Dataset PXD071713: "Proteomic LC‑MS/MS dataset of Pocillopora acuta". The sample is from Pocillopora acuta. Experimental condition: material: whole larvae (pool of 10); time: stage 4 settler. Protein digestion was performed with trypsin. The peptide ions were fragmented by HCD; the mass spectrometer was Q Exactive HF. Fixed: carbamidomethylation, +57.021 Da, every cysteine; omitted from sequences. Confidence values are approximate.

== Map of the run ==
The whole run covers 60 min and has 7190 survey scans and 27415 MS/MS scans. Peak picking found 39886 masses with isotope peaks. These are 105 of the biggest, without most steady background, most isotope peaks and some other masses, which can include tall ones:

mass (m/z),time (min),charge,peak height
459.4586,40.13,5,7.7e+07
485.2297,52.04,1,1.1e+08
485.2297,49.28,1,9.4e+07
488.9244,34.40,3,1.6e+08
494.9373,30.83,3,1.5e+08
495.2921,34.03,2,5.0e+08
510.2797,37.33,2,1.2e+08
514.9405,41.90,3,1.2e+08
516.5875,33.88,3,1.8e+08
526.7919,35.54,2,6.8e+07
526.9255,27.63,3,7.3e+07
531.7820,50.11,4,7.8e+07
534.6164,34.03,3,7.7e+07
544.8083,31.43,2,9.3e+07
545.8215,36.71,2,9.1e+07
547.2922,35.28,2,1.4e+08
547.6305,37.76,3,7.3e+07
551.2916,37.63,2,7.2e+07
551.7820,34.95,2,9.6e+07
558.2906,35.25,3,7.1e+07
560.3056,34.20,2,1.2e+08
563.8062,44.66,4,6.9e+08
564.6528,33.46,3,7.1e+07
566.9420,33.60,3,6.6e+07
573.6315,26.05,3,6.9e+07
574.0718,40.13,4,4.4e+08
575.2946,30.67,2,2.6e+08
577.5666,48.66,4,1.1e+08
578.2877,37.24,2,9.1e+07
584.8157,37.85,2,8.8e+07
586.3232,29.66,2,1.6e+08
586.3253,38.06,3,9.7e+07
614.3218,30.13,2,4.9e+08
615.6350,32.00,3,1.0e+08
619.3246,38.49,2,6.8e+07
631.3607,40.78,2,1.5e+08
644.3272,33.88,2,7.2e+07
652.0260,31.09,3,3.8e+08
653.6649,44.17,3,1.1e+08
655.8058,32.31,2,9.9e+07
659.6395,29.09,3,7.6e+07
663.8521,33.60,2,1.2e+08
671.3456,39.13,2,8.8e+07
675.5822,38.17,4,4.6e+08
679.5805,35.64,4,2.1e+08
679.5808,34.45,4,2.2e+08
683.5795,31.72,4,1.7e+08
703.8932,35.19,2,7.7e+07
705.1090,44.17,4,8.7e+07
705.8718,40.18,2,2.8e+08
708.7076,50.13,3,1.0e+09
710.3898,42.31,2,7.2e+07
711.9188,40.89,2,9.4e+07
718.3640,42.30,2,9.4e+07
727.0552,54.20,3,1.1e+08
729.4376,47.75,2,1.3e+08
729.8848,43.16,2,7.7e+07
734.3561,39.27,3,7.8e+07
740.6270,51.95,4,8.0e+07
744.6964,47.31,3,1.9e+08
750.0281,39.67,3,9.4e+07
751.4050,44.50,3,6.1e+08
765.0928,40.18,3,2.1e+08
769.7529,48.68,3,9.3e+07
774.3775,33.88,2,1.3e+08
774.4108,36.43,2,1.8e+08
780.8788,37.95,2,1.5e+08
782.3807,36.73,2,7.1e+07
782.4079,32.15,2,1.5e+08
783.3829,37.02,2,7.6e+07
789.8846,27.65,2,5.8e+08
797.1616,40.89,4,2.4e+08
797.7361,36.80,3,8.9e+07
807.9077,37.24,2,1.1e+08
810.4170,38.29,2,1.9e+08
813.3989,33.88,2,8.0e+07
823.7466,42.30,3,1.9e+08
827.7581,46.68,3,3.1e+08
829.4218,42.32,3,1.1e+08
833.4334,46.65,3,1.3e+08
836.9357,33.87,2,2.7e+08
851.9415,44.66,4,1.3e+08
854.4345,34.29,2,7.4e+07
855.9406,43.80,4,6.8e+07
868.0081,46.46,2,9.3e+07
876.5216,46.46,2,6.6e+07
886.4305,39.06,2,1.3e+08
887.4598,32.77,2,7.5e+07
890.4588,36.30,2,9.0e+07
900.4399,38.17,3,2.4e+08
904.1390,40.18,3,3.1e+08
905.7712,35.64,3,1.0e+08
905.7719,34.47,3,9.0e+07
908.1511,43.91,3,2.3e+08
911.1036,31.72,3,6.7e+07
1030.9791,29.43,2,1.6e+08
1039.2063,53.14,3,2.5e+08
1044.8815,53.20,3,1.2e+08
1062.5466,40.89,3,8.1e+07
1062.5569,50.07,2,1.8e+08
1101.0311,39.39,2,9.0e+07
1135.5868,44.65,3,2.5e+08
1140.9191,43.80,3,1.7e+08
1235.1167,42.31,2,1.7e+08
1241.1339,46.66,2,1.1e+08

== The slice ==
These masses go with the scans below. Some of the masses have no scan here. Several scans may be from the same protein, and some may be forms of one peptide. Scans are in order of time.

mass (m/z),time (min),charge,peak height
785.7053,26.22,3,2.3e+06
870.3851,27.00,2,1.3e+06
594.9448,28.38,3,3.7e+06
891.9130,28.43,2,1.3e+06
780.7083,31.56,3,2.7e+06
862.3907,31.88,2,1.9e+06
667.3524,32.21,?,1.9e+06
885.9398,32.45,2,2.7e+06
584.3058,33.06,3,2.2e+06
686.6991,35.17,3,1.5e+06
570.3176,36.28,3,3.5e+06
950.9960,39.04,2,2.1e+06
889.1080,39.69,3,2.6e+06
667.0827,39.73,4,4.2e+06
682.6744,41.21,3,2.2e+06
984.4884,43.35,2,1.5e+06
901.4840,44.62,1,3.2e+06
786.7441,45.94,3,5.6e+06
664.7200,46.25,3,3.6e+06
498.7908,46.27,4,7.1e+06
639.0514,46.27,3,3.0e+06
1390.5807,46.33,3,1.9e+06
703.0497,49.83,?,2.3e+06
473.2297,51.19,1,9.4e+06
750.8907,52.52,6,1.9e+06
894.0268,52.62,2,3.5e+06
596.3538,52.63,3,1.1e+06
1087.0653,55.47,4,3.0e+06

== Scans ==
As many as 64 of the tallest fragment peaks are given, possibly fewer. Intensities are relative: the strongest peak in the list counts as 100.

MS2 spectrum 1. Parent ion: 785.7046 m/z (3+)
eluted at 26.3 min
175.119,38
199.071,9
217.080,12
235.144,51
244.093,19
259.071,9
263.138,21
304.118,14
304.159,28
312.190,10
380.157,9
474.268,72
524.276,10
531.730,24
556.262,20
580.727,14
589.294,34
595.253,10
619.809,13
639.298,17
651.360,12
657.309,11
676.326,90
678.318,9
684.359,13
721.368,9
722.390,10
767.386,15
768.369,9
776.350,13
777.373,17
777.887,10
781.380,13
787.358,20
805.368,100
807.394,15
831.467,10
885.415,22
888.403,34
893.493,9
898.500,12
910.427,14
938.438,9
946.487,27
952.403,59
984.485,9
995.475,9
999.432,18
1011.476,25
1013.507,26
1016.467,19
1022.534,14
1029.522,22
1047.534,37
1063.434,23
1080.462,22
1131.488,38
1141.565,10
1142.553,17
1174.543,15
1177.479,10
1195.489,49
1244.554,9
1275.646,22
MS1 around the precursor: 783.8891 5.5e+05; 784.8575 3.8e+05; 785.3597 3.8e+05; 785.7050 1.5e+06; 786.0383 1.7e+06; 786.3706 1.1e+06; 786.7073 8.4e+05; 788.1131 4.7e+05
Matches:
1. YVKPLTEDTLDQM(ox)ESDGIER | confident
From: Ferrochelatase, mitochondrial (pdam_00011233, A0A3M6U6P9, Pocillopora damicornis)
Explained peaks: y(7) = 805.368, y(6) = 676.326, y(4) = 474.268, y(8) = 952.403, a(2) = 235.144, y(10) = 1195.489, y(10)-CH4SO = 1131.488, y(1) = 175.119, b(9) = 1047.534, y(5) = 589.294, y(8)-CH4SO = 888.403, y(2) = 304.159, b(8) = 946.487, y(9)-H2O++ = 531.730, y(9)-NH3 = 1063.434, b(11) = 1275.646, b(9)-H2O = 1029.522, y(9) = 1080.462, b(2) = 263.138, y(7)-H2O = 787.358, PLTED internal = 556.262, y(9)-CH4SO = 1016.467, DQ internal = 244.093, DT internal = 217.080, PLTEDT internal = 657.309, PLT internal = 312.190, y(10)-H2O = 1177.479, b(7) = 831.467, b(9)++ = 524.276, DT-H2O internal = 199.071

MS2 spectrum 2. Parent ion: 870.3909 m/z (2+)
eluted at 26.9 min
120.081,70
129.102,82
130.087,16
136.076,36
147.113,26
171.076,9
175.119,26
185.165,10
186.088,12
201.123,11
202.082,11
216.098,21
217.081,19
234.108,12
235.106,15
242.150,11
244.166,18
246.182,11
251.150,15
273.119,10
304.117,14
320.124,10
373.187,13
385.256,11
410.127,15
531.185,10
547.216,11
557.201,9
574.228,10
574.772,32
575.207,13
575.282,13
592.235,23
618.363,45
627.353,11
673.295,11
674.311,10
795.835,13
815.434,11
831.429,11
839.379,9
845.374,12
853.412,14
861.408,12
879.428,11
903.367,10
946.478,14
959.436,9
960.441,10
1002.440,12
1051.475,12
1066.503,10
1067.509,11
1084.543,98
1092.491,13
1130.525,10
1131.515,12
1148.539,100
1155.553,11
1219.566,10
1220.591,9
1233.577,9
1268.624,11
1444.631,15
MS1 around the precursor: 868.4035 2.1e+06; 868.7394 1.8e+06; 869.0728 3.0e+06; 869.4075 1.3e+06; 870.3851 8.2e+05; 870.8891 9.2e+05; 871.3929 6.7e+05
Matches:
1. GDFSNAPGDNM(ox)PFQVK | confident
From: Cytochrome c oxidase subunit 7C, mitochondrial (pdam_00003946, A0A3M6U6A2, Pocillopora damicornis)
Explained peaks: y(10) = 1148.539, y(10)-CH4SO = 1084.543, y(1)-H2O = 129.102, immonium F = 120.081, y(5) = 618.363, y(10)++ = 574.772, y(1) = 147.113, b(6) = 592.235, y(1)-NH3 = 130.087, PFQ internal = 373.187, b(6)-NH3 = 575.207, y(10)-NH3 = 1131.515, y(9) = 1051.475, y(7) = 879.428, y(2) = 246.182, y(7)-CH4SO = 815.434, y(11) = 1219.566, PGDNM(ox) internal = 531.185, b(3) = 320.124, SNA internal = 273.119, y(10)-H2O = 1130.525, b(6)-H2O = 574.228

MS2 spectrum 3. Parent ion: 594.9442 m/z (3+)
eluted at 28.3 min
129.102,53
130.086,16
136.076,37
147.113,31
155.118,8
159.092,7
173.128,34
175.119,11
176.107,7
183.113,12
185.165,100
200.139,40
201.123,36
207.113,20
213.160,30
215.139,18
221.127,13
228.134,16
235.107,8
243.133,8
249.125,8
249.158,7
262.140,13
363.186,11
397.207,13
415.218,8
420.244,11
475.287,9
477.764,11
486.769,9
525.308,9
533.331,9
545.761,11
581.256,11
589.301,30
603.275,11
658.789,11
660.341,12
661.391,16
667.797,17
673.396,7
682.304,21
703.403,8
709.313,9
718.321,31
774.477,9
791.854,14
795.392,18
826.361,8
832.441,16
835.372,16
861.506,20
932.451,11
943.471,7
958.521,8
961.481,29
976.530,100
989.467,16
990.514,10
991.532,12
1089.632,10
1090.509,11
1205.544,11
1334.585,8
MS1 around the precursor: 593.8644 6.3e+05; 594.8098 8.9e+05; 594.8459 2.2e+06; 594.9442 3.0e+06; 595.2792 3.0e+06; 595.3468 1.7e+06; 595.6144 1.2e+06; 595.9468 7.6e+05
Matches:
1. LSFTEDTGHLTSMTDK | confident
From: alpha-mannosidase (pdam_00016808, A0A3M6TF25, Pocillopora damicornis)
Explained peaks: y(1)-H2O = 129.102, b(2) = 201.123, a(2) = 173.128, y(1) = 147.113, y(13)++ = 718.321, y(6) = 682.304, y(7) = 795.392, y(12)++ = 667.797, y(15)++ = 835.372, y(1)-NH3 = 130.086, y(9) = 989.467, y(14)++ = 791.854, y(2) = 262.140, b(2)-H2O = 183.113, y(11)++ = 603.275, y(5) = 581.256, y(10)++ = 545.761, y(3) = 363.186, y(10) = 1090.509, y(8) = 932.451, y(12)-H2O++ = 658.789, y(11) = 1205.544, y(13)-H2O++ = 709.313, y(12) = 1334.585, y(15)-H2O++ = 826.361

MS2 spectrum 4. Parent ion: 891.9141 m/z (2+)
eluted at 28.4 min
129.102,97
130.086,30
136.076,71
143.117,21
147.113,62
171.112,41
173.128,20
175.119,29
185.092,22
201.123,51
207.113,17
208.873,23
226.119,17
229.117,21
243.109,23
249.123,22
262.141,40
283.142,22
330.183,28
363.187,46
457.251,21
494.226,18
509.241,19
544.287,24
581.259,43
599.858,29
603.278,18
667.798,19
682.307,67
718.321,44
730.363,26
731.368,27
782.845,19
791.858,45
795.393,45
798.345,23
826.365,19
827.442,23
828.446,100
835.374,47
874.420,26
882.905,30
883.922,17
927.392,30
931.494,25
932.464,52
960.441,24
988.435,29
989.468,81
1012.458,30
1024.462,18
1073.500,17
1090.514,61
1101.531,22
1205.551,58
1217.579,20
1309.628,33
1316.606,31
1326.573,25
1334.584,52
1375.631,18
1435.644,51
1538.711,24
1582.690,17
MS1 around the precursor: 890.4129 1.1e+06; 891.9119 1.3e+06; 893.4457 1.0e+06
Same neutral mass as scan 3, in a different charge state and at about the same time. Shared peaks include that scan's y(10), y(11), y(11)++, y(12), y(12)++, y(13)++, y(14)++ and y(15)++.
Matches:
1. LSFTEDTGHLTSMTDK | confident
From: alpha-mannosidase (pdam_00016808, A0A3M6TF25, Pocillopora damicornis)
Explained peaks: y(1)-H2O = 129.102, y(9) = 989.468, y(6) = 682.307, y(1) = 147.113, y(10) = 1090.514, y(11) = 1205.551, y(12) = 1334.584, y(8) = 932.464, b(2) = 201.123, y(13) = 1435.644, y(15)++ = 835.374, y(3) = 363.187, y(14)++ = 791.858, y(7) = 795.393, y(13)++ = 718.321, y(5) = 581.259, y(2) = 262.141, precursor-H2O++ = 882.905, y(1)-NH3 = 130.086, b(9) = 988.435, b(3)-H2O = 330.183, a(9) = 960.441, FT internal = 249.123, b(10) = 1101.531, a(2) = 173.128, y(14)-H2O++ = 782.845, y(12)++ = 667.798, y(15)-H2O++ = 826.365, y(4) = 494.226, y(11)++ = 603.278, y(14) = 1582.690, y(10)-NH3 = 1073.500

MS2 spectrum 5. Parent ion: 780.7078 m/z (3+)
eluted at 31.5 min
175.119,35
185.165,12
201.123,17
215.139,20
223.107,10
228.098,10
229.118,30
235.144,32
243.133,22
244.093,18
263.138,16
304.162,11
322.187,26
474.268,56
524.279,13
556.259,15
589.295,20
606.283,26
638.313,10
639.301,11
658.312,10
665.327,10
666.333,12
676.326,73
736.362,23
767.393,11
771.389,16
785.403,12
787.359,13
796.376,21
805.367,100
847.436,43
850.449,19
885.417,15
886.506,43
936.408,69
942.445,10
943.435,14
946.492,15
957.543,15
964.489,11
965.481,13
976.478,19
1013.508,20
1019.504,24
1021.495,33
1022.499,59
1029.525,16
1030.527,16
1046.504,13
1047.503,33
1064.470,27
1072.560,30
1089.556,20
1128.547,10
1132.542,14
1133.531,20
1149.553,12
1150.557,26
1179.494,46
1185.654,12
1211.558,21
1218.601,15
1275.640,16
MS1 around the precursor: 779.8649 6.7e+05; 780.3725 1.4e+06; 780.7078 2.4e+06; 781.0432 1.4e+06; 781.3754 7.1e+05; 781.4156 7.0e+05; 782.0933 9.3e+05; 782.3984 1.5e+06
Matches:
1. YVKPLTEDTLDQMESDGIER picked at isotope +1 | confident
From: Ferrochelatase, mitochondrial (pdam_00011233, A0A3M6U6P9, Pocillopora damicornis)
Explained peaks: y(7) = 805.367, y(6) = 676.326, y(8) = 936.408, y(4) = 474.268, y(10) = 1179.494, y(1) = 175.119, a(2) = 235.144, y(9) = 1064.470, y(5) = 589.295, b(9)-H2O isotope = 1030.527, b(2) = 263.138, b(9)-H2O = 1029.525, b(11) = 1275.640, b(8) = 946.492, PLTED internal = 556.259, y(7)-H2O = 787.359, y(2) = 304.162, y(6)-H2O = 658.312

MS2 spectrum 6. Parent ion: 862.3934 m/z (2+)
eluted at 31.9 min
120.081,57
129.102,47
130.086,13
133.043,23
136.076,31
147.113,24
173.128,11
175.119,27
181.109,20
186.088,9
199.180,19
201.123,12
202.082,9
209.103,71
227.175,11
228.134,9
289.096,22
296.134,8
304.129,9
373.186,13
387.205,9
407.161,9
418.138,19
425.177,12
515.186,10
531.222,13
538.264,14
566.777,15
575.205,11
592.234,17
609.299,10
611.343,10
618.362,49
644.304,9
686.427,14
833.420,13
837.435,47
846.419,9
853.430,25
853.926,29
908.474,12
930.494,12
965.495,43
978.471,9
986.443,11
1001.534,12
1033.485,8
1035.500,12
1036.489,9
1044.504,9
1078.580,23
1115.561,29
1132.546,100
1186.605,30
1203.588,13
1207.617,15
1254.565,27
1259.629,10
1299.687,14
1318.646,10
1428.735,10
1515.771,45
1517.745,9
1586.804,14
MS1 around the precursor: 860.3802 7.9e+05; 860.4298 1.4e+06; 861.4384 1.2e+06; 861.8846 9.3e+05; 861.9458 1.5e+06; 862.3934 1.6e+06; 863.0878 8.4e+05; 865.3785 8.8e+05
Compared with scan 2, this peptide measures about 15.99 Da lighter. The peaks in common include scan 2's b(6), y(1) and y(5). Moved by the same mass, divided by the ion's charge: that scan's y(9) to 1035.500, y(10) to 1132.546, y(10)++ to 566.777, y(11) to 1203.588.
Matches:
1. GDFSNAPGDNMPFQVK | probable
From: Cytochrome c oxidase subunit 7C, mitochondrial (pdam_00003946, A0A3M6U6A2, Pocillopora damicornis)
Explained peaks: y(10) = 1132.546, immonium F = 120.081, y(5) = 618.362, y(1)-H2O = 129.102, y(1) = 147.113, GDNM internal = 418.138, b(6) = 592.234, y(10)++ = 566.777, PFQ internal = 373.186, y(11) = 1203.588, y(1)-NH3 = 130.086, y(9) = 1035.500, b(6)-NH3 = 575.205, b(4) = 407.161, y(8) = 978.471, y(7)-NH3 = 846.419
Probably mixed in: HASELANAEDVAEVLR (2+), giving y(1) = 175.119, b(2) = 209.103, b(3) = 296.134, b(4) = 425.177, b(5) = 538.264, b(6) = 609.299, y(8) = 930.494, y(9) = 1001.534, y(11) = 1186.605, y(12) = 1299.687, y(13) = 1428.735, y(14) = 1515.771, y(15) = 1586.804

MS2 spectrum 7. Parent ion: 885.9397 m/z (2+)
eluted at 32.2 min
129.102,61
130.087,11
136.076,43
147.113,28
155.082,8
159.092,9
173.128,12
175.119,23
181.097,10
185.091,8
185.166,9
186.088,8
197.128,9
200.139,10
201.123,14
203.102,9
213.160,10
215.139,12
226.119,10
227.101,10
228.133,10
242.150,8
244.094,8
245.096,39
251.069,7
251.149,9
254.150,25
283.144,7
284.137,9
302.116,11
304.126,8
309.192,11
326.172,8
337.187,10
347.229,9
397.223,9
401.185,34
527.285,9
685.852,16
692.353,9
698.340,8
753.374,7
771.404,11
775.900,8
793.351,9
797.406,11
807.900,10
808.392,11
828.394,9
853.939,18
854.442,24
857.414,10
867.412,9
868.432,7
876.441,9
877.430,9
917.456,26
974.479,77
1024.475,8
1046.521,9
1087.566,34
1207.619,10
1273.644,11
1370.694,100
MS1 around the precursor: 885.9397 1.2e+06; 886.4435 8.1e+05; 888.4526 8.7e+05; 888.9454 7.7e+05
Matches:
1. VGPM(ox)PWLGPQTEDSIK | confident
From: Ferrochelatase, mitochondrial (pdam_00011233, A0A3M6U6P9, Pocillopora damicornis)
Explained peaks: y(12) = 1370.694, y(9) = 974.479, a(2) = 129.102, PM(ox) internal = 245.096, y(10) = 1087.566, b(4) = 401.185, y(1) = 147.113, y(8) = 917.456, b(3) = 254.150, precursor-CH4SO++ isotope = 854.442, precursor-CH4SO++ = 853.939, y(12)++ = 685.852, SI internal = 201.123, SI-CO internal = 173.128, GPM(ox) internal = 302.116, y(11) = 1273.644, y(1)-NH3 = 130.087, b(7) = 797.406, y(14)++ = 807.900, PQ internal = 226.119, b(4)-CH4SO = 337.187, precursor-NH3++ = 877.430, PWL internal = 397.223, y(6) = 692.353, y(3) = 347.229, immonium W = 159.092, GP internal = 155.082, y(14)-CH4SO++ = 775.900

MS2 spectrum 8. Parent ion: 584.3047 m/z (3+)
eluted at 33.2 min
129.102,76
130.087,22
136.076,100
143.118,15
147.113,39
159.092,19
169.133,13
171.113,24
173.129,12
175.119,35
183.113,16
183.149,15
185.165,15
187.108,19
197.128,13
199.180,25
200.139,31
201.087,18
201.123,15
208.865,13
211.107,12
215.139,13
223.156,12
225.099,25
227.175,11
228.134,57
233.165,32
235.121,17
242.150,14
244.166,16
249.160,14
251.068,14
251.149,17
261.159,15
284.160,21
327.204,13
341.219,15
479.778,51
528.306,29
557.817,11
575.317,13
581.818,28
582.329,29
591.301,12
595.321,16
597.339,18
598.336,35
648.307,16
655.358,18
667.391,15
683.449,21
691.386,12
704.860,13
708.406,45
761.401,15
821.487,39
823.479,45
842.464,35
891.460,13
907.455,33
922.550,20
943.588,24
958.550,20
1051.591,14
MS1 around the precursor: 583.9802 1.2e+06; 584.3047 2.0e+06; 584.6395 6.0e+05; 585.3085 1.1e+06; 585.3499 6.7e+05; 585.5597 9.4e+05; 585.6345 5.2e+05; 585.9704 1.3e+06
Matches:
1. IGAEEAEEVGVEHLLR | probable
From: 26S proteasome non-ATPase regulatory subunit 7 (pdam_00016317, A0A3M6UZ40, Pocillopora damicornis)
Explained peaks: y(7) = 823.479, y(1) = 175.119, y(10)-H2O++ = 581.818, b(2) = 171.113, y(8) = 922.550, a(2) = 143.118, y(5) = 667.391, y(9) = 1051.591, b(3) = 242.150

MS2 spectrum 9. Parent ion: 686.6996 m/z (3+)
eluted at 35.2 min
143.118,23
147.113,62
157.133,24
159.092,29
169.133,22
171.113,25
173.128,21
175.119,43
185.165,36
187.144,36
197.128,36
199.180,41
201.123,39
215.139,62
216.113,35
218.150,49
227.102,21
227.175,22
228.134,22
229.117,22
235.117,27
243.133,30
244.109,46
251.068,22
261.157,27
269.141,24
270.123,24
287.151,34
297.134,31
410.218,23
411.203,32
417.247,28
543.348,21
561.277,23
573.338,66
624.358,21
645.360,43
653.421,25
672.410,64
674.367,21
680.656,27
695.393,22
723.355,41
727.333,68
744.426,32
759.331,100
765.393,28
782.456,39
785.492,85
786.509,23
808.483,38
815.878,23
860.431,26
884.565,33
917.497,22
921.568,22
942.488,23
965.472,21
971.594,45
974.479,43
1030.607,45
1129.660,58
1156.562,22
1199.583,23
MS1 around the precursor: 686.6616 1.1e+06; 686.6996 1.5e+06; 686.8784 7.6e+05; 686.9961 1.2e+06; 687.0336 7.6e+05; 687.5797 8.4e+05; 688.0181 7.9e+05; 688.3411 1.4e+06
Matches:
1. RLAIGAAECQELVGDVLNK picked at isotope +2 | probable
From: alpha-mannosidase (pdam_00016808, A0A3M6TF25, Pocillopora damicornis)
Explained peaks: y(1) = 147.113, y(6) = 645.360, b(8) = 782.456, y(7) = 744.426, y(2) = 261.157, b(7) = 653.421, b(9) = 942.488, b(11) = 1199.583
Probably mixed in: ALPHLYLIYNGEIYNHK (3+), giving y(4) = 561.277, y(5) = 674.367, b(6) = 695.393, y(7) = 860.431, y(8) = 974.479

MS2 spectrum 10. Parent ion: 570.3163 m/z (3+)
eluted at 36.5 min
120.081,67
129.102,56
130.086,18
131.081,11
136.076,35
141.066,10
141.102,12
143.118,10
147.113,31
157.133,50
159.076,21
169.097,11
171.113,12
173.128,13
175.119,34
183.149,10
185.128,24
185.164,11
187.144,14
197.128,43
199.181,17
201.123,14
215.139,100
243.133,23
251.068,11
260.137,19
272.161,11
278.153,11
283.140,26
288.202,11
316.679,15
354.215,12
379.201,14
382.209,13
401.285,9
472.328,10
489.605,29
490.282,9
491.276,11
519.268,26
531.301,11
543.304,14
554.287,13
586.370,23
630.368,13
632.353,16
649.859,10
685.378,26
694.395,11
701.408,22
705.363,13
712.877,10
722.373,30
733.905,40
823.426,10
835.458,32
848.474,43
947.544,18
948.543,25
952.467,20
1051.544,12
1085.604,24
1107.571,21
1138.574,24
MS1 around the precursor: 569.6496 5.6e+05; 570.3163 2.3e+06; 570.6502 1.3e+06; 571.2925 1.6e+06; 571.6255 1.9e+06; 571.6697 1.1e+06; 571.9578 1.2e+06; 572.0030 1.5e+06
Matches:
1. ELPANVHLLTLETMK | confident
From: alpha-mannosidase (pdam_00016808, A0A3M6TF25, Pocillopora damicornis)
Explained peaks: a(2) = 215.139, y(1)-H2O = 129.102, y(13)++ = 733.905, y(7) = 835.458, y(1) = 147.113, y(6) = 722.373, y(13)+++ = 489.605, PAN internal = 283.140, y(12)++ = 685.378, PANVH internal = 519.268, y(8) = 948.543, y(9) = 1085.604, b(2) = 243.133, y(1)-NH3 = 130.086, PANVHL internal = 632.353, y(9)++ = 543.304, y(3) = 379.201, PANV internal = 382.209, y(2) = 278.153, y(11)++ = 649.859
Probably mixed in: TGEGFLCVFAVNNKR (3+), giving b(2) = 159.076, y(1) = 175.119, y(4) = 531.301, y(5) = 630.368, y(6) = 701.408, y(7) = 848.474, y(8) = 947.544, y(9) = 1107.571

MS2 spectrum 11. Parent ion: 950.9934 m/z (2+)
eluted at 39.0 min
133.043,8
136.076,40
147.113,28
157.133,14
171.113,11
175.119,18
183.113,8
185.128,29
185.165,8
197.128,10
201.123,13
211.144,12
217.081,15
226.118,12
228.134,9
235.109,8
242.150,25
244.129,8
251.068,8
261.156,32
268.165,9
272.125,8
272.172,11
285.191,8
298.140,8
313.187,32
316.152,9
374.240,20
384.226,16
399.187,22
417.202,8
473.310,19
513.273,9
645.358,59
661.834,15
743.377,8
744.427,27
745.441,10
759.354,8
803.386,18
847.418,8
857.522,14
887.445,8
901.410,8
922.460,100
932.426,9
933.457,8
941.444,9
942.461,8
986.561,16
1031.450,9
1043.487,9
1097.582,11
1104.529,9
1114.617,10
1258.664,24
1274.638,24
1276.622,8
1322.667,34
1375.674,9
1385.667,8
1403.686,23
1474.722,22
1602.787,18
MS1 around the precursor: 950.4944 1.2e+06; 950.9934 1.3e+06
Matches:
1. LAIGAAECQELVGDVLNK picked at isotope +1 | confident
From: alpha-mannosidase (pdam_00016808, A0A3M6TF25, Pocillopora damicornis)
Explained peaks: y(6) = 645.358, y(2) = 261.156, AIGA internal = 313.187, b(2) = 185.128, y(1) = 147.113, y(7) = 744.427, AIG internal = 242.150, y(11) = 1274.638, y(12) = 1403.686, y(13) = 1474.722, y(3) = 374.240, y(4) = 473.310, y(15) = 1602.787, y(9) = 986.561, a(2) = 157.133, y(10)-NH3 = 1097.582, y(10) = 1114.617, b(10) = 1043.487, y(2)-NH3 = 244.129, AAE internal = 272.125, immonium C(cam) = 133.043, y(12)-H2O = 1385.667

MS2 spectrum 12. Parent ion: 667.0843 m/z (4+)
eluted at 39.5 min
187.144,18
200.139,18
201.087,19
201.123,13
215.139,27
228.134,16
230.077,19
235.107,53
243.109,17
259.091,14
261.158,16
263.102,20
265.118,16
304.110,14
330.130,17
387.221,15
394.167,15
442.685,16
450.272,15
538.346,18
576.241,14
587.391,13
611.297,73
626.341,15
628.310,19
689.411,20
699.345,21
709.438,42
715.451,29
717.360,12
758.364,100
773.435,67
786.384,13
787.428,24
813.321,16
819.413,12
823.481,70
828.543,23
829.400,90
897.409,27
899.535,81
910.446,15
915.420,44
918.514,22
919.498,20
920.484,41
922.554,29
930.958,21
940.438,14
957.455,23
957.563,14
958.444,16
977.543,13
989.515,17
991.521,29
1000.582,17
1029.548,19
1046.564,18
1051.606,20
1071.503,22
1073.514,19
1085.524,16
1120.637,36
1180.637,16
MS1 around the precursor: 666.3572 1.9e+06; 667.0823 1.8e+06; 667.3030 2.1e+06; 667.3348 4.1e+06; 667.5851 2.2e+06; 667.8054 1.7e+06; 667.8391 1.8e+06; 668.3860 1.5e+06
Compared with scan 8, the neutral mass is about 914.42 Da heavier. Shared peaks include scan 8's y(7), y(8) and y(9). Shifted by that mass: scan 8's b(2) to 1085.524 (b(10) here).
Matches:
1. TFEHIASEIGAEEAEEVGVEHLLR | confident
From: 26S proteasome non-ATPase regulatory subunit 7 (pdam_00016317, A0A3M6UZ40, Pocillopora damicornis)
Explained peaks: y(7) = 823.481, b(8) = 915.420, y(8) = 922.554, b(8)-H2O = 897.409, b(6) = 699.345, y(9) = 1051.606, b(5) = 628.310, y(4) = 538.346, y(10) = 1180.637, b(10) = 1085.524, y(11)++ = 626.341, b(7) = 786.384, y(15)++ = 819.413

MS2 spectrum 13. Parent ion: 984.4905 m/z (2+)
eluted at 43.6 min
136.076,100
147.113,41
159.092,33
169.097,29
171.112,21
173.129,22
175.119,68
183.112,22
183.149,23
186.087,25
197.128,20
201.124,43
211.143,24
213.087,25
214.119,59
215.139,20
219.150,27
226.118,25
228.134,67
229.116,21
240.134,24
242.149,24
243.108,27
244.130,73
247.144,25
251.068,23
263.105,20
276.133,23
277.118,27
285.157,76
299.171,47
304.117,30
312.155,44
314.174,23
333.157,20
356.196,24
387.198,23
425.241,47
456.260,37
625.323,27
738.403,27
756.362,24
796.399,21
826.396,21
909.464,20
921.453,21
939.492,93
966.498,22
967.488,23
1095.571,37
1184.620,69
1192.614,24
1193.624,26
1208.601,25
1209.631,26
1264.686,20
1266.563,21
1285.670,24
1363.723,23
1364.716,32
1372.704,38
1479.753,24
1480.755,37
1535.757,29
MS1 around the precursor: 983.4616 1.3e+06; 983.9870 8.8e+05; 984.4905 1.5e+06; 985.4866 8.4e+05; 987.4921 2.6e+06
Matches:
1. VNAFYSTPTTYLDALYK picked at isotope +1 | probable
From: alpha-mannosidase (pdam_00016808, A0A3M6TF25, Pocillopora damicornis)
Explained peaks: immonium Y = 136.076, b(3) = 285.157, y(10) = 1184.620, b(2) = 214.119, y(1) = 147.113, y(12) = 1372.704, y(13) = 1535.757, y(11) = 1285.670, NAF internal = 333.157

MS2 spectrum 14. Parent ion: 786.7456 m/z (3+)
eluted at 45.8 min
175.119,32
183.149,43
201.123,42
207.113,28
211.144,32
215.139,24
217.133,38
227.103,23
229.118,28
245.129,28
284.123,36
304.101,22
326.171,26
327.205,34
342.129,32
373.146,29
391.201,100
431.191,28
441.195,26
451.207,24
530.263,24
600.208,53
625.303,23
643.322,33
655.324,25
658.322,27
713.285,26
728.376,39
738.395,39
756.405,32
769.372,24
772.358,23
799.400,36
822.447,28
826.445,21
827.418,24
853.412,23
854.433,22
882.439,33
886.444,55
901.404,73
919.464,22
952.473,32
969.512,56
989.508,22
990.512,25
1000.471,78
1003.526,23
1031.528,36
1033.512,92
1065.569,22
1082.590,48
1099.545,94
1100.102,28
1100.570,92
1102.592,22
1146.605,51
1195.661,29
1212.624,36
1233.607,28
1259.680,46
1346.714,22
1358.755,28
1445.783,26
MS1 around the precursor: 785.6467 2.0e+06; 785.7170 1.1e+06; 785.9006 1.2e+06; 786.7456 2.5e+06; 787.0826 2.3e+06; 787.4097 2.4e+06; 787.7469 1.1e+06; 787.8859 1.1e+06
Matches:
1. FPADVQNEVVILFSAHSLPM(ox)K | probable
2. PFADVQNEVVILFSAHSLPM(ox)K | unlikely
The order of two neighbouring residues is in doubt.
From: Ferrochelatase, mitochondrial (pdam_00011233, A0A3M6U6P9, Pocillopora damicornis)
Explained peaks (top candidate): y(3) = 391.201, b(10) = 1099.545, y(9) = 1033.512, b(9) = 1000.471, b(8) = 901.404, y(9)-CH4SO = 969.512, y(8) = 886.444, y(10) = 1146.605, y(11) = 1259.680, y(6) = 728.376, a(2) = 217.133, b(11) = 1212.624, PAD internal = 284.123, y(3)-CH4SO = 327.205, b(4) = 431.191, b(2) = 245.129, y(12) = 1358.755, y(8)-CH4SO = 822.447, b(6) = 658.322, b(5) = 530.263, b(7) = 772.358, b(17)-NH3++ = 919.464

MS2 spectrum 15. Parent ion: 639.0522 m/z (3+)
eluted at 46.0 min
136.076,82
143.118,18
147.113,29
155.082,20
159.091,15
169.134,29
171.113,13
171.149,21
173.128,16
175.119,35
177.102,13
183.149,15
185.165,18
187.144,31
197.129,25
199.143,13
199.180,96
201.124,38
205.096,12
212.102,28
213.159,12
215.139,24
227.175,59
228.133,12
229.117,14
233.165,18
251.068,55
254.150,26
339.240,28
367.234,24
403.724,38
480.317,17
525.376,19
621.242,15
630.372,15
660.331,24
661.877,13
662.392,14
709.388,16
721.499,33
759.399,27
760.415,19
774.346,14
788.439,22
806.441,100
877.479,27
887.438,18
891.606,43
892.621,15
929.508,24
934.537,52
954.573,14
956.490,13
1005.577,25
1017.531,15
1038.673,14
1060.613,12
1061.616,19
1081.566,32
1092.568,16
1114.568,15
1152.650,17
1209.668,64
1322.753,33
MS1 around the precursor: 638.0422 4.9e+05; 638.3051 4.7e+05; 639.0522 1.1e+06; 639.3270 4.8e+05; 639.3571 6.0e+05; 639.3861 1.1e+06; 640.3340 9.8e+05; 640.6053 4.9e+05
Matches:
1. LLLGPVLGFAPNSLTFKK | probable
From: alpha-mannosidase (pdam_00016808, A0A3M6TF25, Pocillopora damicornis)
Explained peaks: a(2) = 199.180, y(11) = 1209.668, b(2) = 227.175, y(8) = 934.537, y(12) = 1322.753, y(1) = 147.113, GPV internal = 254.150, y(9) = 1005.577, LGPV internal = 367.234, PNSLTF internal = 660.331, y(15)++ = 788.439, y(10) = 1152.650, y(12)++ = 661.877

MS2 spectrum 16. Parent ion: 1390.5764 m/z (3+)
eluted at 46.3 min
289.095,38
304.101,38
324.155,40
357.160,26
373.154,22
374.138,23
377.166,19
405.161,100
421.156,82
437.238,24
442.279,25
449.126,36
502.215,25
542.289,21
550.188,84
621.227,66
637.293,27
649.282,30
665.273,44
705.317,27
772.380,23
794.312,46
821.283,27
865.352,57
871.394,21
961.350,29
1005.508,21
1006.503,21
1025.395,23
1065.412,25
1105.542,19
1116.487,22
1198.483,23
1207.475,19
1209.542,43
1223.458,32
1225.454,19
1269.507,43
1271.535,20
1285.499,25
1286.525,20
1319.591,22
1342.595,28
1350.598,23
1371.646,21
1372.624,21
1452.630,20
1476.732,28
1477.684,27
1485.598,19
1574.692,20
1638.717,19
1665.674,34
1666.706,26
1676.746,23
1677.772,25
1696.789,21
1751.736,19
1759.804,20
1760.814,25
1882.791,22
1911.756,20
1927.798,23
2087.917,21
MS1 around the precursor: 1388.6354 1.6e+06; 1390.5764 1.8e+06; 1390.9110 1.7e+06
Matches: none found

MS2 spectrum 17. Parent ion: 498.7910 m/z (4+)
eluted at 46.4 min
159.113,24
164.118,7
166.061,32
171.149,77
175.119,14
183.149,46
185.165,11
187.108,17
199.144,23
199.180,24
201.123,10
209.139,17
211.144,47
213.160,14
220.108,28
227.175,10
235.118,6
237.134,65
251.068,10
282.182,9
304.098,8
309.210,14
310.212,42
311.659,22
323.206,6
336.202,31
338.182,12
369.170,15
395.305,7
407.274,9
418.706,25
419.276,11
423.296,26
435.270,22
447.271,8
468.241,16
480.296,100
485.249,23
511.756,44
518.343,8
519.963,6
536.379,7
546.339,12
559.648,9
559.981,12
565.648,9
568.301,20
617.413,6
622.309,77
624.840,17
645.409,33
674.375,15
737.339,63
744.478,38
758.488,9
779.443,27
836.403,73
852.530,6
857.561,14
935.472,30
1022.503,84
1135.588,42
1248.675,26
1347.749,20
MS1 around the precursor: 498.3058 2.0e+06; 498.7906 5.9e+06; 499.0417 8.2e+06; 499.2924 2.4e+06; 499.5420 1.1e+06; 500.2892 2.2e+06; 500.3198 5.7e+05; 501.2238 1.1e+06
Matches:
1. VVVHPIVLLSVVDHFYR | confident
From: 26S proteasome non-ATPase regulatory subunit 7 (pdam_00016317, A0A3M6UZ40, Pocillopora damicornis)
Explained peaks: y(8) = 1022.503, y(4) = 622.309, a(2) = 171.149, y(6) = 836.403, VH internal = 237.134, y(5) = 737.339, PI internal = 211.144, PI-CO internal = 183.149, y(8)++ = 511.756, PIV internal = 310.212, y(9) = 1135.588, b(7) = 744.478, b(6) = 645.409, VVH internal = 336.202, y(7) = 935.472, y(13)++ = 779.443, y(10) = 1248.675, PIVL internal = 423.296, y(6)++ = 418.706, SV-CO internal = 159.113, LL-CO internal = 199.180, b(2) = 199.144, y(3) = 485.249, b(4) = 435.270, y(4)++ = 311.659, y(9)++ = 568.301, y(11) = 1347.749, y(10)++ = 624.840, SV internal = 187.108, VH-CO internal = 209.139, y(7)++ = 468.241, y(5)++ = 369.170, y(11)++ = 674.375, b(8) = 857.561, IV internal = 213.160, y(1) = 175.119, y(2) = 338.182, IV-CO internal = 185.165, LS internal = 201.123, LL internal = 227.175, y(14)+++ = 565.648, a(4) = 407.274, VHPI internal = 447.271, PIVLL internal = 536.379, a(6) = 617.413, y(13)+++ = 519.963, b(6)++ = 323.206, HP internal = 235.118

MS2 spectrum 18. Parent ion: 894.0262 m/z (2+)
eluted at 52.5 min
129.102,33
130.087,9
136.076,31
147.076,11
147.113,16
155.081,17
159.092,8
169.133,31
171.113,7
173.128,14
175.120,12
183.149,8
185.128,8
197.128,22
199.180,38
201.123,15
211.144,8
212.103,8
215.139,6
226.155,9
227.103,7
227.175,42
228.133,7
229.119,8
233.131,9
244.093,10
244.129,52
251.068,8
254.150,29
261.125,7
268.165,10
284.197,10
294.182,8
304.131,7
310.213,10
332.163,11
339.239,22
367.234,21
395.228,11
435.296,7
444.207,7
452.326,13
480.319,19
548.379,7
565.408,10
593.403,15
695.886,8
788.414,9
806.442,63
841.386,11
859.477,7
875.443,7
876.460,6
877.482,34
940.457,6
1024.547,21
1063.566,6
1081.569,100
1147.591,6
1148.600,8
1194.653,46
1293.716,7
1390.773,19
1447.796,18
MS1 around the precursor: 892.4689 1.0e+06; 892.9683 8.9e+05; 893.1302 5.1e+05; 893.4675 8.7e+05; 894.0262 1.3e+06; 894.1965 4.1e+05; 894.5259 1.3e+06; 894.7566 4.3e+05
Relative to scan 15, this peptide measures about 128.10 Da lighter. Recurring here: scan 15's b(2) and y(1). Moved by the same mass: that scan's y(8) to 806.442 (y(7) here), y(9) to 877.482 (y(8) here), y(10) to 1024.547 (y(9) here), y(11) to 1081.569 (y(10) here), y(12) to 1194.653 (y(11) here).
Matches:
1. LLLGPVLGFAPNSLTFK | confident
From: alpha-mannosidase (pdam_00016808, A0A3M6TF25, Pocillopora damicornis)
Explained peaks: y(10) = 1081.569, y(7) = 806.442, y(11) = 1194.653, b(2) = 227.175, a(2) = 199.180, y(8) = 877.482, y(1)-H2O = 129.102, PV-CO internal = 169.133, GPV internal = 254.150, PV internal = 197.128, y(9) = 1024.547, LGPV internal = 367.234, y(13) = 1390.773, y(14) = 1447.796, GP internal = 155.081, y(1) = 147.113, b(6) = 593.403, SL internal = 201.123, SL-CO internal = 173.128, y(3) = 395.228, a(6) = 565.408, LLG internal = 284.197, LGP internal = 268.165, PVL internal = 310.213, y(1)-NH3 = 130.087, y(2) = 294.182, PN internal = 212.103, y(13)++ = 695.886, LG internal = 171.113, y(12) = 1293.716, y(10)-H2O = 1063.566, LT internal = 215.139

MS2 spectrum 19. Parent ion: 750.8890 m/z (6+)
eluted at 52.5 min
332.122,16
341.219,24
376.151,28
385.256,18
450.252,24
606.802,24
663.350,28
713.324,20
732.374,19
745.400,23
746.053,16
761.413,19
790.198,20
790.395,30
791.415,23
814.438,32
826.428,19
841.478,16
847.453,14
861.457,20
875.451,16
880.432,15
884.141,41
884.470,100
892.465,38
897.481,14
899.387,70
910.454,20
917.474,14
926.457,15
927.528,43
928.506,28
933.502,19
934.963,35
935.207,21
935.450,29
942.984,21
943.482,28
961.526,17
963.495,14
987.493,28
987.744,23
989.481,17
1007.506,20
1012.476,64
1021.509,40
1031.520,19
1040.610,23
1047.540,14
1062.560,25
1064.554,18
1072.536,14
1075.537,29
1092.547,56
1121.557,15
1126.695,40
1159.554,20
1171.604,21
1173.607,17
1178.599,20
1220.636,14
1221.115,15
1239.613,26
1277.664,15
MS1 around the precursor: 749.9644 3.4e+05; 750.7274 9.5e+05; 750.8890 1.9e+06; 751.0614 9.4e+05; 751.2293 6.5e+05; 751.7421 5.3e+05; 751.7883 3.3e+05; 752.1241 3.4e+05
Matches:
1. NILLVPIAFTSDHIETLHELDIEYAEEVAHEVGIENIRR picked at isotope +2 | possible
2. N(deam)ILLVPIAFTSDHIETLHELDIEYAEEVAHEVGIENIRR picked at isotope +1 | unlikely
Deamidation and a 13C precursor both add about 1 Da.
From: Ferrochelatase, mitochondrial (pdam_00011233, A0A3M6U6P9, Pocillopora damicornis), if the peptide is right
Explained peaks (top candidate): y(16)++ isotope = 943.482, b(3) = 341.219, b(21)+++ = 791.415, y(16)++ = 942.984, y(17)++ = 1007.506, y(15)++ = 861.457, y(13)++ = 761.413, y(19)++ = 1121.557

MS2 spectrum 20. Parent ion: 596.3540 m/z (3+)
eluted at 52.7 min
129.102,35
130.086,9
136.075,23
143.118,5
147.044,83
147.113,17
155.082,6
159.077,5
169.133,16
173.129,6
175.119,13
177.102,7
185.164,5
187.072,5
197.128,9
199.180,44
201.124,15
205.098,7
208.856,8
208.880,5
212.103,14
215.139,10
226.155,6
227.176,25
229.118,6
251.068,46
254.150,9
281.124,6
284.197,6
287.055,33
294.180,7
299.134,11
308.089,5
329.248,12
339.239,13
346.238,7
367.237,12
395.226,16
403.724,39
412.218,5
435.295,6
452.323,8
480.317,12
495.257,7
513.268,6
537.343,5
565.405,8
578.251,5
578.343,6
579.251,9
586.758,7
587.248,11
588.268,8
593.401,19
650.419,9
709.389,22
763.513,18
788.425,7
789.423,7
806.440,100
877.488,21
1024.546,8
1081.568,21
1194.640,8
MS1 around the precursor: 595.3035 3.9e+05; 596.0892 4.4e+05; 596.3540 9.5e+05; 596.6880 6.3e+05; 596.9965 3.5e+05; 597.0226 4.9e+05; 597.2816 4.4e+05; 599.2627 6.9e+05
Same neutral mass as scan 18, at another charge and at about the same time. The peaks in common include that scan's y(1), y(2), y(3), y(7), y(8), y(9), y(10) and y(11).
Matches:
1. LLLGPVLGFAPNSLTFK | confident
From: alpha-mannosidase (pdam_00016808, A0A3M6TF25, Pocillopora damicornis)
Explained peaks: y(7) = 806.440, a(2) = 199.180, y(7)++ = 403.724, y(1)-H2O = 129.102, b(2) = 227.176, y(6) = 709.389, y(10) = 1081.568, y(8) = 877.488, b(6) = 593.401, b(8) = 763.513, y(1) = 147.113, PV-CO internal = 169.133, y(3) = 395.226, SL internal = 201.124, PN internal = 212.103, PNS internal = 299.134, LT internal = 215.139, PV internal = 197.128, GPV internal = 254.150, y(1)-NH3 = 130.086, y(11) = 1194.640, a(6) = 565.405, y(9) = 1024.546, y(7)-NH3 = 789.423, GF-CO internal = 177.102, GF internal = 205.098, y(7)-H2O = 788.425, y(2) = 294.180, GP internal = 155.082, LLG internal = 284.197, PNS-H2O internal = 281.124, SL-CO internal = 173.129, PNSLT internal = 513.268, PNSL internal = 412.218

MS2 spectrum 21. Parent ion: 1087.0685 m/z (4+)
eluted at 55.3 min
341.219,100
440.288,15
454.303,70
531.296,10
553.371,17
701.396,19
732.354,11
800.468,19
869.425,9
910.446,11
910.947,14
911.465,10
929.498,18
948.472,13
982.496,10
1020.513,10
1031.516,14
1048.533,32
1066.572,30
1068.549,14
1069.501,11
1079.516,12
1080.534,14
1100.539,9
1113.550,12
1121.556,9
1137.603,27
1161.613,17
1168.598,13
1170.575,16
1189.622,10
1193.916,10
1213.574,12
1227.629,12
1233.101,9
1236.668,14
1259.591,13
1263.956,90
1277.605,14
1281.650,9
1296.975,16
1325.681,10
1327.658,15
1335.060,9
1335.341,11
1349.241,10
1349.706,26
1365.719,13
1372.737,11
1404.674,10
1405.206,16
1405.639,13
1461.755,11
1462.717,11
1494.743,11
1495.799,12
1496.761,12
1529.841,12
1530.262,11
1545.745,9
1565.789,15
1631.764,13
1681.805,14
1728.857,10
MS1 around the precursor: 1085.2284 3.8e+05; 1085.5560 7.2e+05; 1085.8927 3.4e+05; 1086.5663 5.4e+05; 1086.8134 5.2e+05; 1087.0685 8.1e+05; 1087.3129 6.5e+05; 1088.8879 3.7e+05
Matches:
1. NILLVPIAFTSDHIETLHELDIEYAEEVAHEVGIENIR picked at isotope +3 | probable
From: Ferrochelatase, mitochondrial (pdam_00011233, A0A3M6U6P9, Pocillopora damicornis)
Explained peaks: b(3) = 341.219, y(33)+++ = 1263.956, b(4) = 454.303, y(9) = 1066.572, y(10) = 1137.603, y(6) = 701.396, y(7) = 800.468, y(8) = 929.498, b(5) = 553.371, y(34)+++ = 1296.975, y(14) = 1565.789, y(11) = 1236.668, y(12) = 1365.719, y(13) = 1494.743, y(24)++ = 1404.674, y(4) = 531.296, y(31)+++ = 1193.916, y(15) = 1728.857, y(21)++ = 1233.101

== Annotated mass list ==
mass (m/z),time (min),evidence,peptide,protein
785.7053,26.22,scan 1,YVKPLTEDTLDQM(ox)ESDGIER,"Ferrochelatase, mitochondrial (A0A3M6U6P9)"
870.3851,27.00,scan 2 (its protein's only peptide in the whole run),GDFSNAPGDNM(ox)PFQVK,"Cytochrome c oxidase subunit 7C, mitochondrial (A0A3M6U6A2) (rests on one peptide)"
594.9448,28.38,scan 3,LSFTEDTGHLTSMTDK,alpha-mannosidase (A0A3M6TF25)
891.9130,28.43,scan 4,LSFTEDTGHLTSMTDK,alpha-mannosidase (A0A3M6TF25)
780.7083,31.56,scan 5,YVKPLTEDTLDQMESDGIER picked at isotope +1,"Ferrochelatase, mitochondrial (A0A3M6U6P9)"
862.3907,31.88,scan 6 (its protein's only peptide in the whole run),GDFSNAPGDNMPFQVK,"Cytochrome c oxidase subunit 7C, mitochondrial (A0A3M6U6A2) (rests on one peptide)"
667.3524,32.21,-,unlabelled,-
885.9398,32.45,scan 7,VGPM(ox)PWLGPQTEDSIK,"Ferrochelatase, mitochondrial (A0A3M6U6P9)"
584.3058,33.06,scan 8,IGAEEAEEVGVEHLLR,26S proteasome non-ATPase regulatory subunit 7 (A0A3M6UZ40)
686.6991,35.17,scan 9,RLAIGAAECQELVGDVLNK picked at isotope +2,alpha-mannosidase (A0A3M6TF25)
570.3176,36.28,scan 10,ELPANVHLLTLETMK,alpha-mannosidase (A0A3M6TF25)
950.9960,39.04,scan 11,LAIGAAECQELVGDVLNK picked at isotope +1,alpha-mannosidase (A0A3M6TF25)
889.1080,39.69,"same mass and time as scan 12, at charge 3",TFEHIASEIGAEEAEEVGVEHLLR,26S proteasome non-ATPase regulatory subunit 7 (A0A3M6UZ40)
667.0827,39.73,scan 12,TFEHIASEIGAEEAEEVGVEHLLR,26S proteasome non-ATPase regulatory subunit 7 (A0A3M6UZ40)
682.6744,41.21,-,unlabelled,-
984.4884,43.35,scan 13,VNAFYSTPTTYLDALYK picked at isotope +1,alpha-mannosidase (A0A3M6TF25)
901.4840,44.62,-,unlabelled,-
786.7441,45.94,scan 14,FPADVQNEVVILFSAHSLPM(ox)K,"Ferrochelatase, mitochondrial (A0A3M6U6P9)"
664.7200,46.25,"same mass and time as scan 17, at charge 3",VVVHPIVLLSVVDHFYR,26S proteasome non-ATPase regulatory subunit 7 (A0A3M6UZ40)
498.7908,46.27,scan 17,VVVHPIVLLSVVDHFYR,26S proteasome non-ATPase regulatory subunit 7 (A0A3M6UZ40)
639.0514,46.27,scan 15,LLLGPVLGFAPNSLTFKK,alpha-mannosidase (A0A3M6TF25)
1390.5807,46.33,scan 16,unlabelled,-
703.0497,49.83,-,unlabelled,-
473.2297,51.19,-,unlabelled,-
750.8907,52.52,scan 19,NILLVPIAFTSDHIETLHELDIEYAEEVAHEVGIENIRR picked at isotope +2 (uncertain),"Ferrochelatase, mitochondrial (A0A3M6U6P9), if the peptide is right"
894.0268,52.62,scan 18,LLLGPVLGFAPNSLTFK,alpha-mannosidase (A0A3M6TF25)
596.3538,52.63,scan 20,LLLGPVLGFAPNSLTFK,alpha-mannosidase (A0A3M6TF25)
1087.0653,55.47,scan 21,NILLVPIAFTSDHIETLHELDIEYAEEVAHEVGIENIR picked at isotope +3,"Ferrochelatase, mitochondrial (A0A3M6U6P9)"

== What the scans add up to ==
- Scans 1, 5, 7, 14 and 21: 4 peptides of Ferrochelatase, mitochondrial (pdam_00011233, A0A3M6U6P9, Pocillopora damicornis). These scans cover residues 168-187, 251-287 and 296-333 of its 390 residues. Scan 19 may belong here too.
- Scans 3, 4, 9, 10, 11, 13, 15, 18 and 20: 7 peptides of alpha-mannosidase (pdam_00016808, A0A3M6TF25, Pocillopora damicornis). These scans cover residues 619-635, 730-748, 896-911, 1148-1165 and 1180-1194 of its 1304 residues.
- Scans 8, 12 and 17: 3 peptides of 26S proteasome non-ATPase regulatory subunit 7 (pdam_00016317, A0A3M6UZ40, Pocillopora damicornis). These scans cover residues 11-27 and 156-179 of its 329 residues.